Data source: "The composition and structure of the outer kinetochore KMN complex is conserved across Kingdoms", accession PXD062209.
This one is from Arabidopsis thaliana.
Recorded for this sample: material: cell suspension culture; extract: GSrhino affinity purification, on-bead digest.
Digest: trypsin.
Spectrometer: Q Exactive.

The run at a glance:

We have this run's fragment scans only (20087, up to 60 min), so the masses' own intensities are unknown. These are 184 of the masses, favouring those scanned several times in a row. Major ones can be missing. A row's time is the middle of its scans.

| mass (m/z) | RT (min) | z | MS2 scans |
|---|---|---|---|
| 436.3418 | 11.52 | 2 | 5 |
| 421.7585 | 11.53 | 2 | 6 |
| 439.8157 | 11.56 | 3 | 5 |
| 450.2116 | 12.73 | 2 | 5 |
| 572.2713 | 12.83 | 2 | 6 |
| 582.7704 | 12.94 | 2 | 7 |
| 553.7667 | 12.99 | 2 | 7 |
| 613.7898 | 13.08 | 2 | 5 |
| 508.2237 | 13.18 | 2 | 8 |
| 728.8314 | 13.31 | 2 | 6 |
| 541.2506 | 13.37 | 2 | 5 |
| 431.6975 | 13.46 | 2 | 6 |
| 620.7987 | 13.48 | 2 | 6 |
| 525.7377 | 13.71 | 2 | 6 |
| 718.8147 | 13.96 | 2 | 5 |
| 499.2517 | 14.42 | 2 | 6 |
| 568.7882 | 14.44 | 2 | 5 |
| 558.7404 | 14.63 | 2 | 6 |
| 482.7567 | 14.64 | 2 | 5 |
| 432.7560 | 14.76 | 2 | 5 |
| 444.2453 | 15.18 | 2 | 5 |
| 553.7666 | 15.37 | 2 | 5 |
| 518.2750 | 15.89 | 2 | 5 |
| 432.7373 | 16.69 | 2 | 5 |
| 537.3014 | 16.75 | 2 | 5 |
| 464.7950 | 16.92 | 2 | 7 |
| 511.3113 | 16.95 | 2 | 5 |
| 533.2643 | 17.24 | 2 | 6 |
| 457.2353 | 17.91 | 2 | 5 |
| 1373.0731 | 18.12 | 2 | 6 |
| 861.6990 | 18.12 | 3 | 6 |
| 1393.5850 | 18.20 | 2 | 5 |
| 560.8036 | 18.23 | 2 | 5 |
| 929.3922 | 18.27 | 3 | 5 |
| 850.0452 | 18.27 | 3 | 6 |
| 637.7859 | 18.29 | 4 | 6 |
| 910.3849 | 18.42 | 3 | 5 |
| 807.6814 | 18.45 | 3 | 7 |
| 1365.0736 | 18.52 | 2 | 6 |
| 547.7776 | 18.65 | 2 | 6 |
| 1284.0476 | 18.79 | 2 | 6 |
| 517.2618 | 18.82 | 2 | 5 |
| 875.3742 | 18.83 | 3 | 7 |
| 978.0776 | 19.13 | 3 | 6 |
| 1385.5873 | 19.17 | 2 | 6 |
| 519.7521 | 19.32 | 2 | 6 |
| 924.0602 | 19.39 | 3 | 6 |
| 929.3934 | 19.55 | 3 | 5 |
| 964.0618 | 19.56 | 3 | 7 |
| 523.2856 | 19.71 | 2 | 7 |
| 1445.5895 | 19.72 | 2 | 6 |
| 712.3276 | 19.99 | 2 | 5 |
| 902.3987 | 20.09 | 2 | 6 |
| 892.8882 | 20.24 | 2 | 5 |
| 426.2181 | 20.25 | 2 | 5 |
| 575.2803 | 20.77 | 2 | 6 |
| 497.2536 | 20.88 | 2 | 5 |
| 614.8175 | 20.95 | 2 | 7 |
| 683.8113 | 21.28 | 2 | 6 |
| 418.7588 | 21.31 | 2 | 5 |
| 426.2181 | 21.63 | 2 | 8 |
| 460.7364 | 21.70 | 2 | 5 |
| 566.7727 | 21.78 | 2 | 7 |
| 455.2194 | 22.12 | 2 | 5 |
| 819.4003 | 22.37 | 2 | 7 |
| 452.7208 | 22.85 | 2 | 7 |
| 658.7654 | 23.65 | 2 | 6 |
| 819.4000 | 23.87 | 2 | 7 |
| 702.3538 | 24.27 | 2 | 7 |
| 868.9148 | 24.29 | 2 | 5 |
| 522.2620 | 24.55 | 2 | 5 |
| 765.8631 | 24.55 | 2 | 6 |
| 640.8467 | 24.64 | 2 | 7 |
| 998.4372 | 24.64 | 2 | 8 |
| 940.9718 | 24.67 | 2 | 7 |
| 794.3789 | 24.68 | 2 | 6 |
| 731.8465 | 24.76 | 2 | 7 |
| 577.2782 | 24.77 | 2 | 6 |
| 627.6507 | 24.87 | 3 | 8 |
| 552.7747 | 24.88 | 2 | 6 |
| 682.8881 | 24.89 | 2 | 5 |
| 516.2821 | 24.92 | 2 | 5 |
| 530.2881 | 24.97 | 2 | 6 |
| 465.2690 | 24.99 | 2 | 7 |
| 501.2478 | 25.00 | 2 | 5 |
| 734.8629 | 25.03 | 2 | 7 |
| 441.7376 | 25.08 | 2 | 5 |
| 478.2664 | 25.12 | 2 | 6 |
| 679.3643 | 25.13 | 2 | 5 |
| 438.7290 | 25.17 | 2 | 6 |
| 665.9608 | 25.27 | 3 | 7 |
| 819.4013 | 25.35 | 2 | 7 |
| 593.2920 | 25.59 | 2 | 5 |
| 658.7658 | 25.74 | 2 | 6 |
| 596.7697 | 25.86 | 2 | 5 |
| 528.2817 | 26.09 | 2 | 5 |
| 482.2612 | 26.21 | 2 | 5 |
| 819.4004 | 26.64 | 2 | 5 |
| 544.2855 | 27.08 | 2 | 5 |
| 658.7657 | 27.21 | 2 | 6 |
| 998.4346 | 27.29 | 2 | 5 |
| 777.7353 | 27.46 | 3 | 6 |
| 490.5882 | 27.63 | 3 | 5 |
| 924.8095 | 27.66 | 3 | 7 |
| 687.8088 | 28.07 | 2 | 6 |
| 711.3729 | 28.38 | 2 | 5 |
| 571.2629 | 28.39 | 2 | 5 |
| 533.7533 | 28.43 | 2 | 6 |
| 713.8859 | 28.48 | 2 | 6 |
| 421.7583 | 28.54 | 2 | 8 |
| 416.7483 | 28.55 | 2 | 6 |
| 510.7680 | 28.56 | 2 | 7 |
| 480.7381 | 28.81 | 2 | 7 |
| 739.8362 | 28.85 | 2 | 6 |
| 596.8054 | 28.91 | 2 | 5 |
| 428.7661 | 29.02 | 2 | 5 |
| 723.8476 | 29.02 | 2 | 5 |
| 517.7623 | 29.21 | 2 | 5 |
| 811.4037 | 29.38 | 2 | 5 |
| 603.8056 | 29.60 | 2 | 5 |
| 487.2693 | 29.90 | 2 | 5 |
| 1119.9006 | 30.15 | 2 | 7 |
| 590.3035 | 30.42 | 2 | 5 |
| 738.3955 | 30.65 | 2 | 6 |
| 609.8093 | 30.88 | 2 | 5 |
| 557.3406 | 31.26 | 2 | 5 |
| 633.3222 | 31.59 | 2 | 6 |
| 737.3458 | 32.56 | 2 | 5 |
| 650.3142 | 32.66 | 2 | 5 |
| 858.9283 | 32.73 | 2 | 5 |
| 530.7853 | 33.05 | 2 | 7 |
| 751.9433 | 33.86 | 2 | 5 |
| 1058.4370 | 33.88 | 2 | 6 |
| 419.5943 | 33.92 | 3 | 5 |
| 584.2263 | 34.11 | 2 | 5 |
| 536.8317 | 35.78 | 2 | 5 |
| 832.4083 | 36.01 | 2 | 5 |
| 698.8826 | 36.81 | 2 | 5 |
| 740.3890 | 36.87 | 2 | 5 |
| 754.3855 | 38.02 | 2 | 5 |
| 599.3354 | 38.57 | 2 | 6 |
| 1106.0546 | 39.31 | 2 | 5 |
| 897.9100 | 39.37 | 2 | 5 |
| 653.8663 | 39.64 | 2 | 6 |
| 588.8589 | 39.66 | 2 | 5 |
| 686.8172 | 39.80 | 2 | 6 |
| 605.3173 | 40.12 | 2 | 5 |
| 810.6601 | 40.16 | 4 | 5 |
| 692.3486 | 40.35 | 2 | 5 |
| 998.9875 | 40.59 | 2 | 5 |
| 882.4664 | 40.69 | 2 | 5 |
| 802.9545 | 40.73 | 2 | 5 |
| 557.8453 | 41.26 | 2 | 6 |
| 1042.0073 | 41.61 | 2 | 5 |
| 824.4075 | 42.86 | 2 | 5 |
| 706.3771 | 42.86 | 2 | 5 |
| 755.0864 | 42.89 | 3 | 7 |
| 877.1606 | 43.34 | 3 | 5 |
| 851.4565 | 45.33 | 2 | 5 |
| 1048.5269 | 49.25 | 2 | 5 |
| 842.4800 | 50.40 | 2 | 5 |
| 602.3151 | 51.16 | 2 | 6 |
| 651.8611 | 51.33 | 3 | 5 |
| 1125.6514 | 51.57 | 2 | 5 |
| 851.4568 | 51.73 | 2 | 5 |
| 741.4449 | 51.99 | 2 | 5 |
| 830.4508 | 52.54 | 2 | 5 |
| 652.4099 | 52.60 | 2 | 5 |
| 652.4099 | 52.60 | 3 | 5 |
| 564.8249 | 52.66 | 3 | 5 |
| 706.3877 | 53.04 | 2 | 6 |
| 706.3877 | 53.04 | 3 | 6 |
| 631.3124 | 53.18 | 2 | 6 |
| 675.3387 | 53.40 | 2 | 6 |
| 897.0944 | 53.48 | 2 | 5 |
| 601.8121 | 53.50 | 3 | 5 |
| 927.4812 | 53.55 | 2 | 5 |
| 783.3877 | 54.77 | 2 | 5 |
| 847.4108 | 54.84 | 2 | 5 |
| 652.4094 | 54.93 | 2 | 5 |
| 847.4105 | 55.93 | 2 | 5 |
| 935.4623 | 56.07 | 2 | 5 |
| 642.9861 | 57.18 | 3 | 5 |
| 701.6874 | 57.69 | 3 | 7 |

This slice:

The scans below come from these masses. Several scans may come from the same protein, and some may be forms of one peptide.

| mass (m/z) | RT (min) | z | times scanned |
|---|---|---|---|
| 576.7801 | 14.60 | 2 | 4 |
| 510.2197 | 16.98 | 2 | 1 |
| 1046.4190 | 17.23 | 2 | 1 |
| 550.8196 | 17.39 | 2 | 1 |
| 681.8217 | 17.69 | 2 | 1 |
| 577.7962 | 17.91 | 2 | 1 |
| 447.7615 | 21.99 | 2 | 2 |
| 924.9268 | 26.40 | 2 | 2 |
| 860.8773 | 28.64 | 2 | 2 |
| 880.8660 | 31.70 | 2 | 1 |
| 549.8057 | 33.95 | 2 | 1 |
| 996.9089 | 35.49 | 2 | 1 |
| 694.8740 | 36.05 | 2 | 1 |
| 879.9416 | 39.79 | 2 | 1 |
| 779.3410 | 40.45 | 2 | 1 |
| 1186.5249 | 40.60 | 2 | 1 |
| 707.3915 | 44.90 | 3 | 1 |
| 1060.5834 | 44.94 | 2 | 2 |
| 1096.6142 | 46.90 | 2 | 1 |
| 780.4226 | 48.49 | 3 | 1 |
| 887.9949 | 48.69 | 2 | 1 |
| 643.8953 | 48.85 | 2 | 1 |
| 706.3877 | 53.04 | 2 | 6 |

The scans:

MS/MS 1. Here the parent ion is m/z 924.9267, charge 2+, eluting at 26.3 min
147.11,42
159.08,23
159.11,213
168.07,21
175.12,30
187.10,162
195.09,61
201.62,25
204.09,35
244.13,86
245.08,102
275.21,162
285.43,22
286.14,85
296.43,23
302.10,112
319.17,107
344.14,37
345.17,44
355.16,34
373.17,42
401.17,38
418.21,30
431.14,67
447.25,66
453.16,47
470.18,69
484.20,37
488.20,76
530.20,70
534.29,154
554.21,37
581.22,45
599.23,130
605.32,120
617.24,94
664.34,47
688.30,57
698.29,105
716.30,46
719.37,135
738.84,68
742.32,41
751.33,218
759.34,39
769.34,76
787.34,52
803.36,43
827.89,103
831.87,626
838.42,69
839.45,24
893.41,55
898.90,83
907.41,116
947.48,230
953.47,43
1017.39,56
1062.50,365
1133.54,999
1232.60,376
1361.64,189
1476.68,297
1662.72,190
Ion assignments:
- y1 +K, 147.11
- y2 +K, 275.21
- y4 +GD, 447.25
- y5 +S, 534.29
- y6 +A, 605.32
- y7 +N, 719.37
- y9 +DL, 947.48
- y10 +D, 1062.50
- y11 +A, 1133.54
- y12 +V, 1232.60
- y13 +E, 1361.64
- y14 +D, 1476.68
- y14++, 738.84
- y15++ +E, 803.36
- y16 +G, 1662.72
- y16++, 831.87
- b3 +SVG, 244.13
- b4 +E, 373.17
- b5 +D, 488.20
- b6 +E, 617.24
- b7 +V, 716.30
- b8 +A, 787.34
- b10 +DD, 1017.39
- b4-H2O, 355.16
- b5-H2O, 470.18
- b6-H2O, 599.23
- b7-H2O, 698.29
- b8-H2O, 769.34
- a2, 159.11
- a4, 345.17
- int. AS, 159.08
- int. ED, 245.08
- int. VGE, 286.14
- int. GED, 302.10
- int. DEV, 344.14
- int. VGED, 401.17
- int. GEDE, 431.14
Peptide matches:
* SVGEDEVADDLNASGDKK (confidence 99%)
Source protein: Ribosomal protein L1p/L10e family (C24_LOCUS10609, A0A5S9X6F2)

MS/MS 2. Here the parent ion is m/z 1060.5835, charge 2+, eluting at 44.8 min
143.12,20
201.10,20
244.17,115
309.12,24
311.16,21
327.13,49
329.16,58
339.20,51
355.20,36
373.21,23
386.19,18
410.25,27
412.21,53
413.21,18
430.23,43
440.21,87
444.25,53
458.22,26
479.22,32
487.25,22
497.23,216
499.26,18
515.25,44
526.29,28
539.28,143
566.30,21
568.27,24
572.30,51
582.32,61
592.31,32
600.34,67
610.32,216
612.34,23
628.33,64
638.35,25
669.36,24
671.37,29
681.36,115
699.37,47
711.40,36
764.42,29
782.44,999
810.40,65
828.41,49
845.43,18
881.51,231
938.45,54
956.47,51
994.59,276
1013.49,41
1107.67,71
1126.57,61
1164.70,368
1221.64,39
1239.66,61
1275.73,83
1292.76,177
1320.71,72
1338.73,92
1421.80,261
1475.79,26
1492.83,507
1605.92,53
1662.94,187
Ion assignments:
- y3 +EPK, 373.21
- y4 +A, 444.25
- y5 +Q, 572.30
- y7 +PL, 782.44
- y8 +V, 881.51
- y9 +L, 994.59
- y10 +I, 1107.67
- y11 +G, 1164.70
- y12 +Q, 1292.76
- y13 +E, 1421.80
- y13++, 711.40
- y14 +A, 1492.83
- y15 +I, 1605.92
- y16 +G, 1662.94
- b5, 458.22
- b6 +G, 515.25
- b7 +I, 628.33
- b8 +A, 699.37
- b9 +E, 828.41
- b10 +Q, 956.47
- b11 +G, 1013.49
- b12 +I, 1126.57
- b13 +L, 1239.66
- b14 +V, 1338.73
- y3-H2O, 355.20
- y7-H2O, 764.42
- y12-NH3, 1275.73
- b4-H2O, 327.13
- b5-H2O, 440.21
- b6-H2O, 497.23
- b7-H2O, 610.32
- b8-H2O, 681.36
- b9-H2O, 810.40
- b10-H2O, 938.45
- b13-H2O, 1221.64
- b14-H2O, 1320.71
- a5, 430.23
- a6, 487.25
- a7, 600.34
- a8, 671.37
- int. PLQ, 339.20
- int. PLQAE, 539.28
Peptide matches:
* EGTGLGIAEQGILVPLQAEPK (confidence 99%)
Source protein: G-patch domain-containing protein (Q9FNN4)

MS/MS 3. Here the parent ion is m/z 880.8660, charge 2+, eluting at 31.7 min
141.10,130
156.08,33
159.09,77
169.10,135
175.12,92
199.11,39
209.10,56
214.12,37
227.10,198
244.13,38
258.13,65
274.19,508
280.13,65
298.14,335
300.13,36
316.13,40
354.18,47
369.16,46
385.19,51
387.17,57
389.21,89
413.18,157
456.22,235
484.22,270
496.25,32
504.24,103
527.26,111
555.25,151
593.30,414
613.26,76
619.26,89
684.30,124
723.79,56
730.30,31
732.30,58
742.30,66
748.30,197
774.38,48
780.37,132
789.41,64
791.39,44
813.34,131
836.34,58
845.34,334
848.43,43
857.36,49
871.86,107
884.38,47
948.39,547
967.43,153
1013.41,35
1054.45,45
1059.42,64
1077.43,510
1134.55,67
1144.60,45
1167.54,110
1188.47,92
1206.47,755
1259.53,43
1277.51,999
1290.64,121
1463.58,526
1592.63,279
Ion assignments:
- y1 +R, 175.12
- y2 +V, 274.19
- y3 +D, 389.21
- y4 +D, 504.24
- y6 +ED, 748.30
- y8 +AE, 948.39
- y9 +E, 1077.43
- y10 +E, 1206.47
- y11 +A, 1277.51
- y12 +W, 1463.58
- y12++, 732.30
- y13 +E, 1592.63
- y14++ +P, 845.34
- b2 +AP, 169.10
- b3 +E, 298.14
- b4 +W, 484.22
- b5 +A, 555.25
- b6 +E, 684.30
- b7 +E, 813.34
- b8 +A, 884.38
- y6-H2O, 730.30
- y9-H2O, 1059.42
- y10-H2O, 1188.47
- y14-H2O++, 836.34
- b3-H2O, 280.13
- a2, 141.10
- a4, 456.22
- a5, 527.26
- p-H2O++, 871.86
- int. PE-CO, 199.11
- int. PE, 227.10
- int. EW, 316.13
- int. EWA-H2O, 369.16
- int. EWA, 387.17
- int. PEW, 413.18
- int. PEWAE, 613.26
- int. PEWAEE, 742.30
- W immonium, 159.09
Peptide matches:
* APEWAEEAEEDDDVR (confidence 99%)
Source protein: Microfibril-associated protein-like (MPI7.7, Q9FKN6)

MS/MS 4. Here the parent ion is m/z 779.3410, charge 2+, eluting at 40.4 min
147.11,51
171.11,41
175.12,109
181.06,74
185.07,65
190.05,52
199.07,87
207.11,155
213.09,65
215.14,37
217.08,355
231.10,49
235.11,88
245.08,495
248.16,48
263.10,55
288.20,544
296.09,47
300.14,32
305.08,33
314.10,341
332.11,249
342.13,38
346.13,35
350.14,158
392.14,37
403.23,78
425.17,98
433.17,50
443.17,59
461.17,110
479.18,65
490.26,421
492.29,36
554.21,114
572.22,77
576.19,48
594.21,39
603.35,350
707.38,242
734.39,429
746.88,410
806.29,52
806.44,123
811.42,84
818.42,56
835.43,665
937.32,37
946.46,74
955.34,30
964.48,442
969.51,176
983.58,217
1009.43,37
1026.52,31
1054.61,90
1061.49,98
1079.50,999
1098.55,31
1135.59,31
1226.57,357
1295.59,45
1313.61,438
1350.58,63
Ion assignments:
- y1 +R, 175.12
- y2 +L, 288.20
- y3 +D, 403.23
- y4 +S, 490.26
- y5 +I, 603.35
- y6 +M, 734.39
- y7 +T, 835.43
- y8 +E, 964.48
- y9 +D, 1079.50
- y10 +F, 1226.57
- y11 +S, 1313.61
- b2 +DE, 245.08
- b3 +S, 332.11
- b4 +F, 479.18
- b5 +D, 594.21
- b8 +ETM, 955.34
- y8-H2O, 946.46
- y9-H2O, 1061.49
- y11-H2O, 1295.59
- b3-H2O, 314.10
- b4-H2O, 461.17
- b5-H2O, 576.19
- a2, 217.08
- int. SF-CO, 207.11
- int. ET-H2O, 213.09
- int. ET, 231.10
- int. SF, 235.11
- int. FD, 263.10
- int. SFD, 350.14
- int. FDE, 392.14
Peptide matches:
* DESFDETMISDLR (confidence 99%)
Source protein: Ribosomal RNA processing protein 1 homolog (AXX17_At5g20560, A0A178U9N3)

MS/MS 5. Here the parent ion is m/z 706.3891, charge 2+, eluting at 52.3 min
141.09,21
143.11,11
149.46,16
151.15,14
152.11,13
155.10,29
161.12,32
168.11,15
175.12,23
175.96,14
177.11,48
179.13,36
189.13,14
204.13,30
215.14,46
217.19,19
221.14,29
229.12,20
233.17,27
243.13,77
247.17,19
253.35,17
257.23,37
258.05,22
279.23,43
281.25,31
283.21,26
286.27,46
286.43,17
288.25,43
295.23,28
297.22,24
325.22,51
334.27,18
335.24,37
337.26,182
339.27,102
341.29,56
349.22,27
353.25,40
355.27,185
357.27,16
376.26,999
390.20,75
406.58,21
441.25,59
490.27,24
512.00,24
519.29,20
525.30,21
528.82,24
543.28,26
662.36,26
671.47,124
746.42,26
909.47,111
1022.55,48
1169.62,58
Ion assignments: none made
Peptide matches: none found

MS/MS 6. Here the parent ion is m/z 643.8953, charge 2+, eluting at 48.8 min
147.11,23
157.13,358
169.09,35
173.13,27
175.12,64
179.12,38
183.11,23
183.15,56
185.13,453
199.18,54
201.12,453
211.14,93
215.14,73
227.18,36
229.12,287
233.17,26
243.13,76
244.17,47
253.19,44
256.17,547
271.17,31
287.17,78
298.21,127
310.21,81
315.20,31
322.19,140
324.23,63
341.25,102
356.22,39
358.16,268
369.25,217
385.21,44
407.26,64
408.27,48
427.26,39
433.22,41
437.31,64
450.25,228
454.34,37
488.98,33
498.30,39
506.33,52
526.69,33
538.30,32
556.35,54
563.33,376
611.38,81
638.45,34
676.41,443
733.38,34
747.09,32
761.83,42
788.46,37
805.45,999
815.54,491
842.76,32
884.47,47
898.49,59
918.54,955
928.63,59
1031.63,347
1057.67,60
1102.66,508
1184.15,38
Ion assignments:
- y1 +R, 175.12
- y2 +F, 322.19
- y3 +Q, 450.25
- y4 +L, 563.33
- y5 +I, 676.41
- y6 +E, 805.45
- y7 +L, 918.54
- y8 +L, 1031.63
- y9 +A, 1102.66
- b2 +AL, 185.13
- b3 +A, 256.17
- b4 +L, 369.25
- b6 +LE, 611.38
- y3-NH3, 433.22
- a2, 157.13
- a4, 341.25
- int. LL-CO, 199.18
- int. LE-CO, 215.14
- int. LL, 227.18
- int. LE, 243.13
- int. LAL, 298.21
- int. LLE, 356.22
- int. ALLE, 427.26
Peptide matches:
* ALALLEILQFR (confidence 99%)
Source protein: Nuclear pore complex protein NUP205 (NUP205, F4KBW6)

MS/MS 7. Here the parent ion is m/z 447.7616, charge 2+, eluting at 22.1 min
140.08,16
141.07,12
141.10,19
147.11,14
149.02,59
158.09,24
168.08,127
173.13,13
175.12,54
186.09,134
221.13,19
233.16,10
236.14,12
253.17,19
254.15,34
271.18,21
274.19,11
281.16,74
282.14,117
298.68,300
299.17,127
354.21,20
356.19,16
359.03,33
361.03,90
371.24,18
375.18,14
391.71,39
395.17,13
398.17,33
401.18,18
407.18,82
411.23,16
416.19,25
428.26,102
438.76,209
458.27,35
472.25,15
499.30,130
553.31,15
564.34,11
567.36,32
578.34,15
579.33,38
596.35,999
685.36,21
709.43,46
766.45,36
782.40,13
Ion assignments:
- y1 +R, 175.12
- y2 +V, 274.19
- y3 +P, 371.24
- y4 +G, 428.26
- y5 +A, 499.30
- y6 +P, 596.35
- y6++, 298.68
- y7 +I, 709.43
- y8 +G, 766.45
- b2 +QG, 186.09
- b3 +I, 299.17
- y3-NH3, 354.21
- y4-NH3, 411.23
- y6-NH3, 579.33
- b2-H2O, 168.08
- b3-H2O, 281.16
- b3-NH3, 282.14
- a2, 158.09
- a3, 271.18
- p-H2O++, 438.76
- int. GPV, 254.15
Peptide matches:
* QGIPAGPVR (confidence 99%)
Source protein: Ribosomal RNA processing protein 1 homolog (AXX17_At5g20560, A0A178U9N3)

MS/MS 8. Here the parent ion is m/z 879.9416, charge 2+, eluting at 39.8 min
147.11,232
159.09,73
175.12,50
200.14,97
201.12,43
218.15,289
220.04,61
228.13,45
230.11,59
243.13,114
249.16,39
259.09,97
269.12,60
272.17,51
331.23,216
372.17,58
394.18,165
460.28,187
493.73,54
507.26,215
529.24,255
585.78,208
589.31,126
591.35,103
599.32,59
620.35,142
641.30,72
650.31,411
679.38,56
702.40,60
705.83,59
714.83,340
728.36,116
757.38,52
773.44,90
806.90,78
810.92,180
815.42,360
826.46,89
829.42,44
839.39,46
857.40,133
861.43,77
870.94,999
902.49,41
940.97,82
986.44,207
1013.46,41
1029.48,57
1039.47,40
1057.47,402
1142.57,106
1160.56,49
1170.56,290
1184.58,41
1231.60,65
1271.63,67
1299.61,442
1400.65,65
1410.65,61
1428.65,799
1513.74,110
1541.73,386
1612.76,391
Ion assignments:
- y1 +K, 147.11
- y2 +A, 218.15
- y3 +L, 331.23
- y4 +E, 460.28
- y5 +E, 589.31
- y6 +L, 702.40
- y7 +A, 773.44
- y8 +E, 902.49
- y10 +EE, 1160.56
- y11 +A, 1231.60
- y14++ +RLE, 815.42
- b5, 599.32
- b6 +E, 728.36
- b7 +E, 857.40
- b8 +E, 986.44
- b8++, 493.73
- b9 +A, 1057.47
- b9++, 529.24
- b10 +L, 1170.56
- b10++, 585.78
- b11 +E, 1299.61
- b11++, 650.31
- b12 +E, 1428.65
- b12++, 714.83
- b13 +L, 1541.73
- b14 +A, 1612.76
- y2-H2O, 200.14
- y2-NH3, 201.12
- y9-H2O++, 507.26
- y10-H2O, 1142.57
- b2-NH3, 269.12
- b7-H2O, 839.39
- b9-H2O, 1039.47
- b11-H2O++, 641.30
- b12-H2O, 1410.65
- b12-H2O++, 705.83
- a9, 1029.48
- a12, 1400.65
- a13, 1513.74
- p-H2O++, 870.94
- int. LE, 243.13
- int. EE, 259.09
- int. LEE, 372.17
Peptide matches:
* ERLEAEEEALEELAK (confidence 99%)
Source protein: Microfibril-associated protein-like (MPI7.7, Q9FKN6)

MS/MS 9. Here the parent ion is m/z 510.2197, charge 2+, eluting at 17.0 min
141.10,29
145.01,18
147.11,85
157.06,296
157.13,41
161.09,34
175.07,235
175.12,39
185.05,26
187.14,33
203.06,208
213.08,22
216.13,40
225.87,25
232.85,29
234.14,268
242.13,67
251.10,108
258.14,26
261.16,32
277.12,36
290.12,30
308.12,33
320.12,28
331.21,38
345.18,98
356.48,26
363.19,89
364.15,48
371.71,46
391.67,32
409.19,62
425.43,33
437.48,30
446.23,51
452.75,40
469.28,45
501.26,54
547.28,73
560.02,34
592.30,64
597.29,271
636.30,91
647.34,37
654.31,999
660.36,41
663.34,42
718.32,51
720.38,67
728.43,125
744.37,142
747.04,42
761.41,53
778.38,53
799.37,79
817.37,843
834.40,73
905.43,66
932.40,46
Ion assignments:
- y1 +K, 147.11
- y2 +S, 234.14
- y3 +E, 363.19
- y5 +SF, 597.29
- y6 +G, 654.31
- y7 +Y, 817.37
- y7++, 409.19
- y8 +D, 932.40
- b2 +SD, 203.06
- y2-H2O, 216.13
- y3-H2O, 345.18
- y6-H2O, 636.30
- y7-H2O, 799.37
- b2-H2O, 185.05
- a2, 175.07
- int. FE, 277.12
- int. YGS-H2O, 290.12
- int. YGS, 308.12
- int. SFE, 364.15
Peptide matches:
* SDYGSFESK (confidence 99%)
Source protein: Ribosomal protein L1p/L10e family (C24_LOCUS10609, A0A5S9X6F2)

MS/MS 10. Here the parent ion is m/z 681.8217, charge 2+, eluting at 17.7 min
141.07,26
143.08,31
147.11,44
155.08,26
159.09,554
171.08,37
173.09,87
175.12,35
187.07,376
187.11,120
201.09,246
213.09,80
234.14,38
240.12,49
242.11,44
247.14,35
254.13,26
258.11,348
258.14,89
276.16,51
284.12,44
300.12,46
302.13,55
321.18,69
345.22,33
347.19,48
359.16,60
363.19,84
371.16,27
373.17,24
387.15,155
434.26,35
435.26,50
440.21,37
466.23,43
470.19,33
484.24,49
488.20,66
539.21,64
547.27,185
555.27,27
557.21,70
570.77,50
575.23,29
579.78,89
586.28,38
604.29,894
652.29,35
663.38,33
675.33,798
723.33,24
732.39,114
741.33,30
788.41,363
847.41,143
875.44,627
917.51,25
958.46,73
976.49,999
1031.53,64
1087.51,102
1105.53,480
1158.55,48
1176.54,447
Ion assignments:
- y1 +K, 147.11
- y2 +E, 276.16
- y3 +S, 363.19
- y5 +PS, 547.27
- y6 +G, 604.29
- y7 +A, 675.33
- y8 +L, 788.41
- y9 +S, 875.44
- y10 +T, 976.49
- y11 +E, 1105.53
- b2 +DA, 187.07
- b3 +A, 258.11
- b4 +E, 387.15
- b5 +T, 488.20
- b6 +S, 575.23
- y2-H2O, 258.14
- y6-H2O, 586.28
- y11-H2O, 1087.51
- y12-H2O++, 579.78
- b5-H2O, 470.19
- b6-H2O, 557.21
- b8-H2O, 741.33
- a4, 359.16
- int. AA, 143.08
- int. GP, 155.08
- int. AE-CO, 173.09
- int. AE, 201.09
- int. GPS, 242.11
- int. AET-H2O, 284.12
- int. AET, 302.13
- int. AAET, 373.17
Peptide matches:
* DAAETSLAGPSSEK (confidence 99%)
Source protein: Ribosomal RNA processing protein 1 homolog (AXX17_At5g20560, A0A178U9N3)

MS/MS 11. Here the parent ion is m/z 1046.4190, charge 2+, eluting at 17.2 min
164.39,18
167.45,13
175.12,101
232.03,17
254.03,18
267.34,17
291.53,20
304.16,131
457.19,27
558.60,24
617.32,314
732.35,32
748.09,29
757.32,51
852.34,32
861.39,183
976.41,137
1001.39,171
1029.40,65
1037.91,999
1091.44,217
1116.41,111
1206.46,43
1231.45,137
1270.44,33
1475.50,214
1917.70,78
Ion assignments:
- y1 +R, 175.12
- y2 +E, 304.16
- y5 +ALE, 617.32
- y6 +D, 732.35
- y7 +E, 861.39
- y8 +D, 976.41
- y9 +D, 1091.44
- y10 +D, 1206.46
- b6, 757.32
- b8 +ED, 1001.39
- b9 +D, 1116.41
- b10 +D, 1231.45
- b12 +ED, 1475.50
- b16, 1917.70
- y14-NH3++, 852.34
- p-NH3++, 1037.91
Peptide matches:
* NQENRDEDDDEDALEER (confidence 99%)
Source protein: Microfibril-associated protein-like (MPI7.7, Q9FKN6)

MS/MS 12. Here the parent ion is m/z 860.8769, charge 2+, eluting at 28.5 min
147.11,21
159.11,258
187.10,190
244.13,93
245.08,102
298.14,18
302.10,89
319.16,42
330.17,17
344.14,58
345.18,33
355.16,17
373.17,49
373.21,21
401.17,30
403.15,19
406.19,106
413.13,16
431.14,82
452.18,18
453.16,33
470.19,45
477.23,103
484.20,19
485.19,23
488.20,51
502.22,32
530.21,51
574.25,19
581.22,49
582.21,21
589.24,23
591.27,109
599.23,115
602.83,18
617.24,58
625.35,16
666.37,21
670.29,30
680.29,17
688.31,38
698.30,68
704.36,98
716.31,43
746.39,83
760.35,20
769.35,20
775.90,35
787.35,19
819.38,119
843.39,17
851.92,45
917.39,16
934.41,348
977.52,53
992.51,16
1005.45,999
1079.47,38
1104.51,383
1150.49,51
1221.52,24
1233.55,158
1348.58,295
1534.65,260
Compared with scan 1, the neutral mass is about 128.10 Da lighter. Shared peaks include that scan's b3, b4, b5, b6, b7, b8 and y1. Shifted by that mass: scan 1's y4 to 319.16 (y3 here), y5 to 406.19 (y4 here), y6 to 477.23 (y5 here), y7 to 591.27 (y6 here), y9 to 819.38 (y8 here).
Ion assignments:
- y1 +K, 147.11
- y3 +GD, 319.16
- y4 +S, 406.19
- y5 +A, 477.23
- y6 +N, 591.27
- y7 +L, 704.36
- y8 +D, 819.38
- y9 +D, 934.41
- y10 +A, 1005.45
- y11 +V, 1104.51
- y12 +E, 1233.55
- y13 +D, 1348.58
- y15 +GE, 1534.65
- b3 +SVG, 244.13
- b4 +E, 373.17
- b5 +D, 488.20
- b6 +E, 617.24
- b7 +V, 716.31
- b8 +A, 787.35
- y6-NH3, 574.25
- y9-NH3, 917.39
- b4-H2O, 355.16
- b5-H2O, 470.19
- b6-H2O, 599.23
- b7-H2O, 698.30
- a2, 159.11
- a4, 345.18
- a6, 589.24
- a7, 688.31
- int. ED, 245.08
- int. GED, 302.10
- int. DEV, 344.14
- int. VGED, 401.17
- int. GEDE, 431.14
Peptide matches:
* SVGEDEVADDLNASGDK (confidence 99%)
Source protein: Ribosomal protein L1p/L10e family (C24_LOCUS10609, A0A5S9X6F2)

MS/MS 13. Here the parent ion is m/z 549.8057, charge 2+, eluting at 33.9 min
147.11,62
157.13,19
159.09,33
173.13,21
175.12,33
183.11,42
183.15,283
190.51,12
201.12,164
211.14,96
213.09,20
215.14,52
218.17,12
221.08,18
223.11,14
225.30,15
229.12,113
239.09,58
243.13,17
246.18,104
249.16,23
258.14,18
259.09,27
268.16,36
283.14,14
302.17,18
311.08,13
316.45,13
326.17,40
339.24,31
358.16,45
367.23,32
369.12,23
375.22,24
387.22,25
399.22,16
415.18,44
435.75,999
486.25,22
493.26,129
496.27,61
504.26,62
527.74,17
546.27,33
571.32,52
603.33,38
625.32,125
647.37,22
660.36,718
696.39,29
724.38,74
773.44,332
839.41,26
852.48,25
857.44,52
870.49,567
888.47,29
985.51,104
Ion assignments:
- y1 +K, 147.11
- y2 +V, 246.18
- y3 +E, 375.22
- y4 +E, 504.26
- y5 +V, 603.33
- y5++, 302.17
- y6 +G, 660.36
- y7 +L, 773.44
- y7++, 387.22
- y8 +P, 870.49
- y8++, 435.75
- y9 +D, 985.51
- y9++, 493.26
- b2 +ID, 229.12
- b3 +P, 326.17
- b5 +LG, 496.27
- b7 +VE, 724.38
- y4-H2O, 486.25
- y8-H2O, 852.48
- a2, 201.12
- a7, 696.39
- int. PL-CO, 183.15
- int. PL, 211.14
- int. DP, 213.09
- int. EE, 259.09
- int. PLG, 268.16
- int. VEE, 358.16
- int. PLGV, 367.23
- int. GVEE, 415.18
- int. PLGVEE, 625.32
Peptide matches:
* IDPLGVEEVK (confidence 99%)
Source protein: Ribosomal protein L1p/L10e family (C24_LOCUS10609, A0A5S9X6F2)

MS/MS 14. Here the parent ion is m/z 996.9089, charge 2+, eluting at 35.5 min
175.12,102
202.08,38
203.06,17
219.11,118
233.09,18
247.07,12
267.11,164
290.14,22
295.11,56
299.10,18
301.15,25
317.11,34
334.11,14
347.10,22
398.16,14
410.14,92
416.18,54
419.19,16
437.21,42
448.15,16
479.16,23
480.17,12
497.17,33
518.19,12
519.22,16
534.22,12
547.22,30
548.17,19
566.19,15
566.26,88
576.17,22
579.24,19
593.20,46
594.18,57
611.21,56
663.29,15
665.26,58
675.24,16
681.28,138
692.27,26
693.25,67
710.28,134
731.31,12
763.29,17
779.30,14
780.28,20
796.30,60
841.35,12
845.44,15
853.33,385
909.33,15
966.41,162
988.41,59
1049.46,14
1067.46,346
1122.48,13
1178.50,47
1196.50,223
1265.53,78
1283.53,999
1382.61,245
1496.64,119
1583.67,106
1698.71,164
Ion assignments:
- y1 +R, 175.12
- y2 +D, 290.14
- y3 +F, 437.21
- y4 +E, 566.26
- y5 +D, 681.28
- y6 +D, 796.30
- y7 +G, 853.33
- y8 +L, 966.41
- y9 +T, 1067.46
- y10 +E, 1196.50
- y11 +S, 1283.53
- y12 +V, 1382.61
- y13 +N, 1496.64
- y14 +S, 1583.67
- y15 +D, 1698.71
- b2 +YM, 295.11
- b3 +D, 410.14
- b4 +S, 497.17
- b5 +N, 611.21
- b6 +V, 710.28
- y10-H2O, 1178.50
- y11-H2O, 1265.53
- y15-NH3++, 841.35
- b4-H2O, 479.16
- b5-H2O, 593.20
- b5-NH3, 594.18
- b6-H2O, 692.27
- b6-NH3, 693.25
- b7-H2O, 779.30
- b7-NH3, 780.28
- b8-NH3, 909.33
- b10-H2O, 1122.48
- a2, 267.11
- int. SN, 202.08
- int. DS, 203.06
- int. MD, 247.07
- int. DSN-H2O, 299.10
- int. SNV, 301.15
- int. DSN, 317.11
- int. MDS, 334.11
- int. DSNV, 416.18
- int. MDSN, 448.15
Peptide matches:
* YMDSNVSETLGDDEFDR (confidence 99%)
Source protein: Ribosomal protein L1p/L10e family (C24_LOCUS10609, A0A5S9X6F2)

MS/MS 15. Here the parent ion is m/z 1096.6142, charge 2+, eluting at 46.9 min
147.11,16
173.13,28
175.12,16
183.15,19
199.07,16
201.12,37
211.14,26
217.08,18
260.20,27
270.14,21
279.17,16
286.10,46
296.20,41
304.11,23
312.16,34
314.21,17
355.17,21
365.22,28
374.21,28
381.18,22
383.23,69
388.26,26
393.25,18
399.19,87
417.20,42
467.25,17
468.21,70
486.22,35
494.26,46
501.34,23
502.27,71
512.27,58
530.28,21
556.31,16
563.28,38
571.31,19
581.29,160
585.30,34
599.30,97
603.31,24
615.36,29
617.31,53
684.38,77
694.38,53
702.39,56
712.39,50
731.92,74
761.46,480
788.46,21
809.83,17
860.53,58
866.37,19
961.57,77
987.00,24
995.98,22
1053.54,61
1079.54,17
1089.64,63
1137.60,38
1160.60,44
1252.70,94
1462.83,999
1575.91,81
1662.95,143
Ion assignments:
- y1 +K, 147.11
- y2 +L, 260.20
- y3 +Q, 388.26
- y4 +L, 501.34
- y6 +PY, 761.46
- y7 +V, 860.53
- y8 +T, 961.57
- y9 +Q, 1089.64
- y10 +Y, 1252.70
- y12 +PL, 1462.83
- y12++, 731.92
- y13 +L, 1575.91
- y13++, 788.46
- y14 +S, 1662.95
- b2 +LS, 201.12
- b4 +ES, 417.20
- b5 +L, 530.28
- b6 +S, 617.31
- b3-H2O, 312.16
- b4-H2O, 399.19
- b5-H2O, 512.27
- b6-H2O, 599.30
- b7-H2O, 712.39
- a2, 173.13
- int. LP-CO, 183.15
- int. SE-H2O, 199.07
- int. LP, 211.14
- int. SE, 217.08
- int. SES-H2O, 286.10
- int. LSL-H2O, 296.20
- int. SES, 304.11
- int. LSL, 314.21
- int. PLY, 374.21
- int. PLYQT, 603.31
Peptide matches:
* LSESLSLPLYQTVPYLQLK (confidence 99%)
Source protein: Ribosomal protein L1p/L10e family (C24_LOCUS10609, A0A5S9X6F2)

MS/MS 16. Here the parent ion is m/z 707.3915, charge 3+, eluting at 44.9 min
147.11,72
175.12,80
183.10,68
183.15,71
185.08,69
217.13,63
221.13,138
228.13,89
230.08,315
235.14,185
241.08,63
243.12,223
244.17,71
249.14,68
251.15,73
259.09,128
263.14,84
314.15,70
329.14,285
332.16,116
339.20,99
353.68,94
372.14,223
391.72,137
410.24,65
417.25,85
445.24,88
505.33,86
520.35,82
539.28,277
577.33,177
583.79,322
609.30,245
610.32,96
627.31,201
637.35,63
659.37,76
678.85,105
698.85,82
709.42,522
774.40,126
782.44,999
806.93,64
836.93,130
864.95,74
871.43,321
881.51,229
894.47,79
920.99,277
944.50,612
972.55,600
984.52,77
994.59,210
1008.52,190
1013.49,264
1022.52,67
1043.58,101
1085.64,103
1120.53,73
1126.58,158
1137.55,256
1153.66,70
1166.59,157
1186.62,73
Same neutral mass as scan 2, in a different charge state and at about the same time. The peaks in common include that scan's b11, b12, y7, y8 and y9.
Ion assignments:
- y1 +K, 147.11
- y2 +P, 244.17
- y7, 782.44
- y7++, 391.72
- y8 +V, 881.51
- y9 +L, 994.59
- b11, 1013.49
- b12 +I, 1126.58
- b7-H2O, 610.32
- int. GLG, 228.13
- int. AEQ, 329.14
- int. PLQ, 339.20
- int. PLQA, 410.24
- int. PLQAE, 539.28
Peptide matches:
* EGTGLGIAEQGILVPLQAEPK (confidence 90%)
Source protein: G-patch domain-containing protein (Q9FNN4)

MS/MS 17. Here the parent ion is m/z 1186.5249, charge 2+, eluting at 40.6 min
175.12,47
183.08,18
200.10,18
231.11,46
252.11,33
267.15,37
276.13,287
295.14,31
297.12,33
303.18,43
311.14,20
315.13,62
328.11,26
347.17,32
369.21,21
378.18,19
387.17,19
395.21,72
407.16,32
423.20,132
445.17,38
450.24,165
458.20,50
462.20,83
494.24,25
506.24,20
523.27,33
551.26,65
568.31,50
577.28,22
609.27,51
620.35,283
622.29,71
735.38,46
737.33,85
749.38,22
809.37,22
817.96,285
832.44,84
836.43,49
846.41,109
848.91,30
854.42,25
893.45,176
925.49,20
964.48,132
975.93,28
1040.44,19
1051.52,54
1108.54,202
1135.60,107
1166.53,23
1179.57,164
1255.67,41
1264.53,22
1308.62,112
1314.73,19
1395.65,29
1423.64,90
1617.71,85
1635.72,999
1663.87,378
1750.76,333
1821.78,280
Ion assignments:
- y1 +R, 175.12
- y2 +Q, 303.18
- y3 +F, 450.24
- y5 +GI, 620.35
- y6 +D, 735.38
- y7 +T, 836.43
- y8 +G, 893.45
- y9 +A, 964.48
- y10 +S, 1051.52
- y11 +G, 1108.54
- y12 +A, 1179.57
- y13 +E, 1308.62
- y14 +D, 1423.64
- y16 +PD, 1635.72
- y17 +D, 1750.76
- y18 +A, 1821.78
- b3 +GAF, 276.13
- b4 +F, 423.20
- b5 +Q, 551.26
- b6 +A, 622.29
- b7 +D, 737.33
- b12, 1264.53
- y16-H2O, 1617.71
- y16-H2O++, 809.37
- y20-NH3++, 1040.44
- a4, 395.21
- a5, 523.27
- int. QA, 200.10
- int. FF-CO, 267.15
- int. FF, 295.14
- int. QAD, 315.13
- int. DPD, 328.11
- int. FQA, 347.17
- int. FQAD, 462.20
- int. AFFQ, 494.24
Peptide matches:
* GAFFQADPDDEAGSAGTDGIFQR (confidence 99%)
Source protein: Microfibril-associated protein-like (MPI7.7, Q9FKN6)

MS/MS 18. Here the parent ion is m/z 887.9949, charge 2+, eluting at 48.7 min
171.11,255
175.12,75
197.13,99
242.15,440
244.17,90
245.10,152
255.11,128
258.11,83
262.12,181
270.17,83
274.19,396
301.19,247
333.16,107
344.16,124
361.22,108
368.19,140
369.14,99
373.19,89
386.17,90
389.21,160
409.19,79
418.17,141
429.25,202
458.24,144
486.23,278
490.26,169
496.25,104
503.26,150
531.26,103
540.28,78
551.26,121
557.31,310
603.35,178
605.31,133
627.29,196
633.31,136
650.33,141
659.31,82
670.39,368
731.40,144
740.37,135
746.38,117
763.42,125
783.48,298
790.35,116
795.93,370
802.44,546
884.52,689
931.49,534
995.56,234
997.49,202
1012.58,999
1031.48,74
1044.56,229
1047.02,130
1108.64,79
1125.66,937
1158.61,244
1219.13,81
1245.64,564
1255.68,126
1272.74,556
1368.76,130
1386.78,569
Ion assignments:
- y2 +PK, 244.17
- y3 +G, 301.19
- y4 +Q, 429.25
- y5 +Q, 557.31
- y6 +L, 670.39
- y7 +L, 783.48
- y8 +T, 884.52
- y9 +Q, 1012.58
- y10 +L, 1125.66
- y11 +F, 1272.74
- y12 +N, 1386.78
- b2 +VA, 171.11
- b3 +A, 242.15
- b4 +F, 389.21
- b5 +N, 503.26
- b6 +F, 650.33
- b7 +L, 763.42
- y5-NH3, 540.28
- y9-NH3, 995.56
- y10-NH3, 1108.64
- y12-H2O, 1368.76
- b5-NH3, 486.23
- b6-NH3, 633.31
- b7-NH3, 746.38
- a4, 361.22
- int. FN, 262.12
- int. AFN, 333.16
- int. FNF, 409.19
Peptide matches:
* VAAFNFLQTLLQQGPK (confidence 99%)
Source protein: CLIP-associated protein (CLASP, Q8RWY6)

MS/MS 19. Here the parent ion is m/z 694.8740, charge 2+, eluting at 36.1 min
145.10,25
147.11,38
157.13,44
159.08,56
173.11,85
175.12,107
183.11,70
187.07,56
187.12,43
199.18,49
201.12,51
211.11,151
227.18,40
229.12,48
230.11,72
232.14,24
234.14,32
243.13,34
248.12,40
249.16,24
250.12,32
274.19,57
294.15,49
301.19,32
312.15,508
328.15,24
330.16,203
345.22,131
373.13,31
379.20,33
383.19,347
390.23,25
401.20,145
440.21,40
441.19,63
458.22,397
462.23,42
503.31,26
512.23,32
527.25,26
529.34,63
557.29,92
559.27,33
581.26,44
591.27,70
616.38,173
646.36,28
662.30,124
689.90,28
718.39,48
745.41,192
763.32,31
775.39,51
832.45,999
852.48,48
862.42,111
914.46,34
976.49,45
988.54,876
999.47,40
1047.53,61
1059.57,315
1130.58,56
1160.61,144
Ion assignments:
- y1 +R, 175.12
- y2 +V, 274.19
- y3 +A, 345.22
- y5 +AI, 529.34
- y6 +S, 616.38
- y7 +E, 745.41
- y8 +S, 832.45
- y10 +GV, 988.54
- y11 +A, 1059.57
- b2 +[Acetyl]-SV, 229.12
- b3 +T, 330.16
- b4 +A, 401.20
- b5 +G, 458.22
- b6 +V, 557.29
- b2-H2O, 211.11
- b3-H2O, 312.15
- b4-H2O, 383.19
- b5-H2O, 440.21
- a2, 201.12
- int. TAG, 230.11
Peptide matches:
* [Acetyl]-SVTAGVSESAIAVR (confidence 99%)
Source protein: Microfibril-associated protein-like (MPI7.7, Q9FKN6)

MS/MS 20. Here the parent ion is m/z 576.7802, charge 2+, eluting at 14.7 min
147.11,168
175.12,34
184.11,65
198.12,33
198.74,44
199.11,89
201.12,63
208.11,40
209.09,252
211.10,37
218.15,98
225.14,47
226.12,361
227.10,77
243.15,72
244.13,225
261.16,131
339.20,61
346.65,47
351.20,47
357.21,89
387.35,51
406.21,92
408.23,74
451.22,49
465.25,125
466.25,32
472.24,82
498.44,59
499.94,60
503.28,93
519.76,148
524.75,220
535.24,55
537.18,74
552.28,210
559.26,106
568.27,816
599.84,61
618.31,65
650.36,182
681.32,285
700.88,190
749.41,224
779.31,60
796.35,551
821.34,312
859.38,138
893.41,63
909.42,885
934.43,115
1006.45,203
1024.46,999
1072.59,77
Ion assignments:
- y1 +K, 147.11
- y3 +GF, 351.20
- y4 +G, 408.23
- y5 +G, 465.25
- y6 +S, 552.28
- y7 +E, 681.32
- y8 +D, 796.35
- y9 +I, 909.42
- y10 +D, 1024.46
- b2 +KD, 244.13
- b3 +I, 357.21
- b4 +D, 472.24
- b9, 859.38
- b10 +F, 1006.45
- y6-NH3, 535.24
- y8-NH3, 779.31
- b2-H2O, 226.12
- b2-NH3, 227.10
- b3-H2O, 339.20
- p-NH3++, 568.27
Peptide matches:
* KDIDESGGGFK (confidence 99%)
Source protein: Ribosomal protein L1p/L10e family (C24_LOCUS10609, A0A5S9X6F2)

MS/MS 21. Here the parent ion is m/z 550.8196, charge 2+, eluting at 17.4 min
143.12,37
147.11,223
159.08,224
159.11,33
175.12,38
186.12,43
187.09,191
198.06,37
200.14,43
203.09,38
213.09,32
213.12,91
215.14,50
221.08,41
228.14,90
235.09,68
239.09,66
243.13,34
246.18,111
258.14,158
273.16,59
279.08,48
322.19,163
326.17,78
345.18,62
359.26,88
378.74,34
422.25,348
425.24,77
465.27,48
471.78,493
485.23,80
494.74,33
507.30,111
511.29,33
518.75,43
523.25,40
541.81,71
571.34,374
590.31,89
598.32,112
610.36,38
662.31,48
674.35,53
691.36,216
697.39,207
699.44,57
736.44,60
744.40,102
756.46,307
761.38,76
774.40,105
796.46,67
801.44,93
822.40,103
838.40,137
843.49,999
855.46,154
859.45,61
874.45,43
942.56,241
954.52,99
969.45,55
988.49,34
Ion assignments:
- y1 +K, 147.11
- y2 +V, 246.18
- y3 +I, 359.26
- y5 +PD, 571.34
- y6 +K, 699.44
- y7 +G, 756.46
- y7++, 378.74
- y8 +S, 843.49
- y8++, 422.25
- y9 +V, 942.56
- y9++, 471.78
- y10++ +A, 507.30
- b2 +SA, 159.08
- b3 +V, 258.14
- b4 +S, 345.18
- b9, 855.46
- b10 +V, 954.52
- p-H2O++, 541.81
- int. GK, 186.12
- int. PD, 213.09
- int. SGK, 273.16
- int. PDI, 326.17
- int. PDIV, 425.24
Peptide matches:
* SAVSGKPDIVK (confidence 99%)
Source protein: Ribosomal protein L1p/L10e family (C24_LOCUS10609, A0A5S9X6F2)

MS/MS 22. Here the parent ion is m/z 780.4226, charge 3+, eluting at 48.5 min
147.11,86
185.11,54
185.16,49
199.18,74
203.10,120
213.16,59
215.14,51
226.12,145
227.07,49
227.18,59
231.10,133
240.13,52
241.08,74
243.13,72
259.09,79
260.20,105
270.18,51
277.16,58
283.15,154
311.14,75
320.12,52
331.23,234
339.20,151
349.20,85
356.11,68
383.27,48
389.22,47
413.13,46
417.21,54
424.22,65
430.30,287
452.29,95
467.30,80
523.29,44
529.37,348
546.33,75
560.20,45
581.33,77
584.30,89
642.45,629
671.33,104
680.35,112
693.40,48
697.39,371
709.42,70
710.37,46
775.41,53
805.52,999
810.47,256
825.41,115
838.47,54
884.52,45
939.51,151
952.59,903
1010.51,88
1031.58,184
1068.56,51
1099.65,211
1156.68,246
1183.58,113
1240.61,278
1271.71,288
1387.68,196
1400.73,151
Ion assignments:
- y1 +K, 147.11
- y2 +L, 260.20
- y3 +A, 331.23
- y4 +V, 430.30
- y5 +V, 529.37
- y6 +L, 642.45
- y7 +Y, 805.52
- y8 +F, 952.59
- y9 +F, 1099.65
- y10 +G, 1156.68
- y11 +D, 1271.71
- y12 +E, 1400.73
- b2 +TE, 231.10
- b5 +KPQ, 584.30
- b6 +L, 697.39
- b6++, 349.20
- b7 +L, 810.47
- b8 +E, 939.51
- b9 +E, 1068.56
- b10 +D, 1183.58
- b11 +G, 1240.61
- b12 +F, 1387.68
- a2, 203.10
- int. LV-CO, 185.16
- int. LL-CO, 199.18
- int. LV, 213.16
- int. LE-CO, 215.14
- int. PQ, 226.12
- int. LL, 227.18
- int. EE-H2O, 241.08
- int. LE, 243.13
- int. EE, 259.09
- int. VVA, 270.18
- int. YL, 277.16
- int. FY-CO, 283.15
- int. FY, 311.14
- int. DGF, 320.12
- int. PQL, 339.20
- int. LVVA, 383.27
- int. FYL, 424.22
- int. PQLL, 452.29
- int. KPQL, 467.30
- int. PQLLE, 581.33
- int. PQLLEE, 710.37
Peptide matches:
* TEKPQLLEEDGFFYLVVALK (confidence 99%)
Source protein: Ribosomal protein L1p/L10e family (C24_LOCUS10609, A0A5S9X6F2)

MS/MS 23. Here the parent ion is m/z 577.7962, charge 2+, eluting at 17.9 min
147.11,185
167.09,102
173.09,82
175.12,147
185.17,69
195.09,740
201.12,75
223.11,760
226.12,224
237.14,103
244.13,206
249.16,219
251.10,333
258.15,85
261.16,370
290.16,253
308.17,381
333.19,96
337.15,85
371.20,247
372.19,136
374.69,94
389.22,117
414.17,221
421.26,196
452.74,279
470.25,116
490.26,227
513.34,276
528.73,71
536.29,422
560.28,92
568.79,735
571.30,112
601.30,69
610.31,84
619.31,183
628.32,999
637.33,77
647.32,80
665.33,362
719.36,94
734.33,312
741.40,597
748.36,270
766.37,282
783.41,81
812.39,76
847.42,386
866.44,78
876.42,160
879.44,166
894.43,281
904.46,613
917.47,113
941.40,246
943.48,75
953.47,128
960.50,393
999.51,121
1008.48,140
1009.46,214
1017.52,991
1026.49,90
Ion assignments:
- y1 +K, 147.11
- y2 +N, 261.16
- y3 +Q, 389.22
- y4 +T, 490.26
- y5 +E, 619.31
- y6 +D, 734.33
- y7 +L, 847.42
- y8 +L, 960.50
- y9 +G, 1017.52
- b2 +HG, 195.09
- b3 +L, 308.17
- b4 +L, 421.26
- b5 +D, 536.29
- b6 +E, 665.33
- b7 +T, 766.37
- b8 +Q, 894.43
- b9 +N, 1008.48
- y3-H2O, 371.20
- y3-NH3, 372.19
- y5-H2O, 601.30
- y8-NH3, 943.48
- y9-H2O, 999.51
- b3-H2O, 290.16
- b6-H2O, 647.32
- b7-H2O, 748.36
- b7-H2O++, 374.69
- b8-H2O, 876.42
- a2, 167.09
- a6, 637.33
- a8, 866.44
- p-H2O++, 568.79
Peptide matches:
* HGLLDETQNK (confidence 99%)
Source protein: a variant or close relative of Small ribosomal subunit protein uS4z (RPS9B, Q9LXG1)

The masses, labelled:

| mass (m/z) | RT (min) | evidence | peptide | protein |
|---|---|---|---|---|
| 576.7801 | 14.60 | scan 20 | KDIDESGGGFK | Ribosomal protein L1p/L10e family (A0A5S9X6F2) |
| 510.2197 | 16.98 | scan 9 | SDYGSFESK | Ribosomal protein L1p/L10e family (A0A5S9X6F2) |
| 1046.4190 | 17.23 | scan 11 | NQENRDEDDDEDALEER | MPI7.7 |
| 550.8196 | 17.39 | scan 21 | SAVSGKPDIVK | Ribosomal protein L1p/L10e family (A0A5S9X6F2) |
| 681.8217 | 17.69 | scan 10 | DAAETSLAGPSSEK | Ribosomal RNA processing protein 1 homolog (A0A178U9N3) |
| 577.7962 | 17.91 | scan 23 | HGLLDETQNK | a variant or close relative of RPS9B |
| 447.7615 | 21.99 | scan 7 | QGIPAGPVR | Ribosomal RNA processing protein 1 homolog (A0A178U9N3) |
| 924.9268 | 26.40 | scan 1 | SVGEDEVADDLNASGDKK | Ribosomal protein L1p/L10e family (A0A5S9X6F2) |
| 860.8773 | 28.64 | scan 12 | SVGEDEVADDLNASGDK | Ribosomal protein L1p/L10e family (A0A5S9X6F2) |
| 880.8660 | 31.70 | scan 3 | APEWAEEAEEDDDVR | MPI7.7 |
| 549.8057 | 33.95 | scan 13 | IDPLGVEEVK | Ribosomal protein L1p/L10e family (A0A5S9X6F2) |
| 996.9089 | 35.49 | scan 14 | YMDSNVSETLGDDEFDR | Ribosomal protein L1p/L10e family (A0A5S9X6F2) |
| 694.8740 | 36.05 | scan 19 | [Acetyl]-SVTAGVSESAIAVR | MPI7.7 |
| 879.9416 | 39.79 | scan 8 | ERLEAEEEALEELAK | MPI7.7 |
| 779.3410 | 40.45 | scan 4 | DESFDETMISDLR | Ribosomal RNA processing protein 1 homolog (A0A178U9N3) |
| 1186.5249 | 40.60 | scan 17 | GAFFQADPDDEAGSAGTDGIFQR | MPI7.7 |
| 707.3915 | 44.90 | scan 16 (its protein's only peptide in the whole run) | EGTGLGIAEQGILVPLQAEPK | G-patch domain-containing protein (Q9FNN4) (rests on one peptide) |
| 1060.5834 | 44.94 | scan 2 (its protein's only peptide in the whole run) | EGTGLGIAEQGILVPLQAEPK | G-patch domain-containing protein (Q9FNN4) (rests on one peptide) |
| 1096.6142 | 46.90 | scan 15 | LSESLSLPLYQTVPYLQLK | Ribosomal protein L1p/L10e family (A0A5S9X6F2) |
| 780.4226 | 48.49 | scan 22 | TEKPQLLEEDGFFYLVVALK | Ribosomal protein L1p/L10e family (A0A5S9X6F2) |
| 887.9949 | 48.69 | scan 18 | VAAFNFLQTLLQQGPK | CLASP |
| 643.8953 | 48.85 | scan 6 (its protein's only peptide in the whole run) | ALALLEILQFR | NUP205 (rests on one peptide) |
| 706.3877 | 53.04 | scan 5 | unknown | - |

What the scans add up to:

- Scans 1, 9, 12, 13, 14, 15, 20, 21 and 22: 9 peptides of Ribosomal protein L1p/L10e family (C24_LOCUS10609, A0A5S9X6F2). These scans cover residues 26-45, 113-121, 230-258, 290-324, 334-344 and 356-366 of its 372 residues.
- Scans 3, 8, 11, 17 and 19: 5 peptides of Microfibril-associated protein-like (MPI7.7, Q9FKN6). These scans cover residues 2-15, 35-49, 112-128, 198-212 and 330-352 of its 435 residues.
- Scans 4, 7 and 10: 3 peptides of Ribosomal RNA processing protein 1 homolog (AXX17_At5g20560, A0A178U9N3). These scans cover residues 375-387, 439-452 and 493-501 of its 532 residues.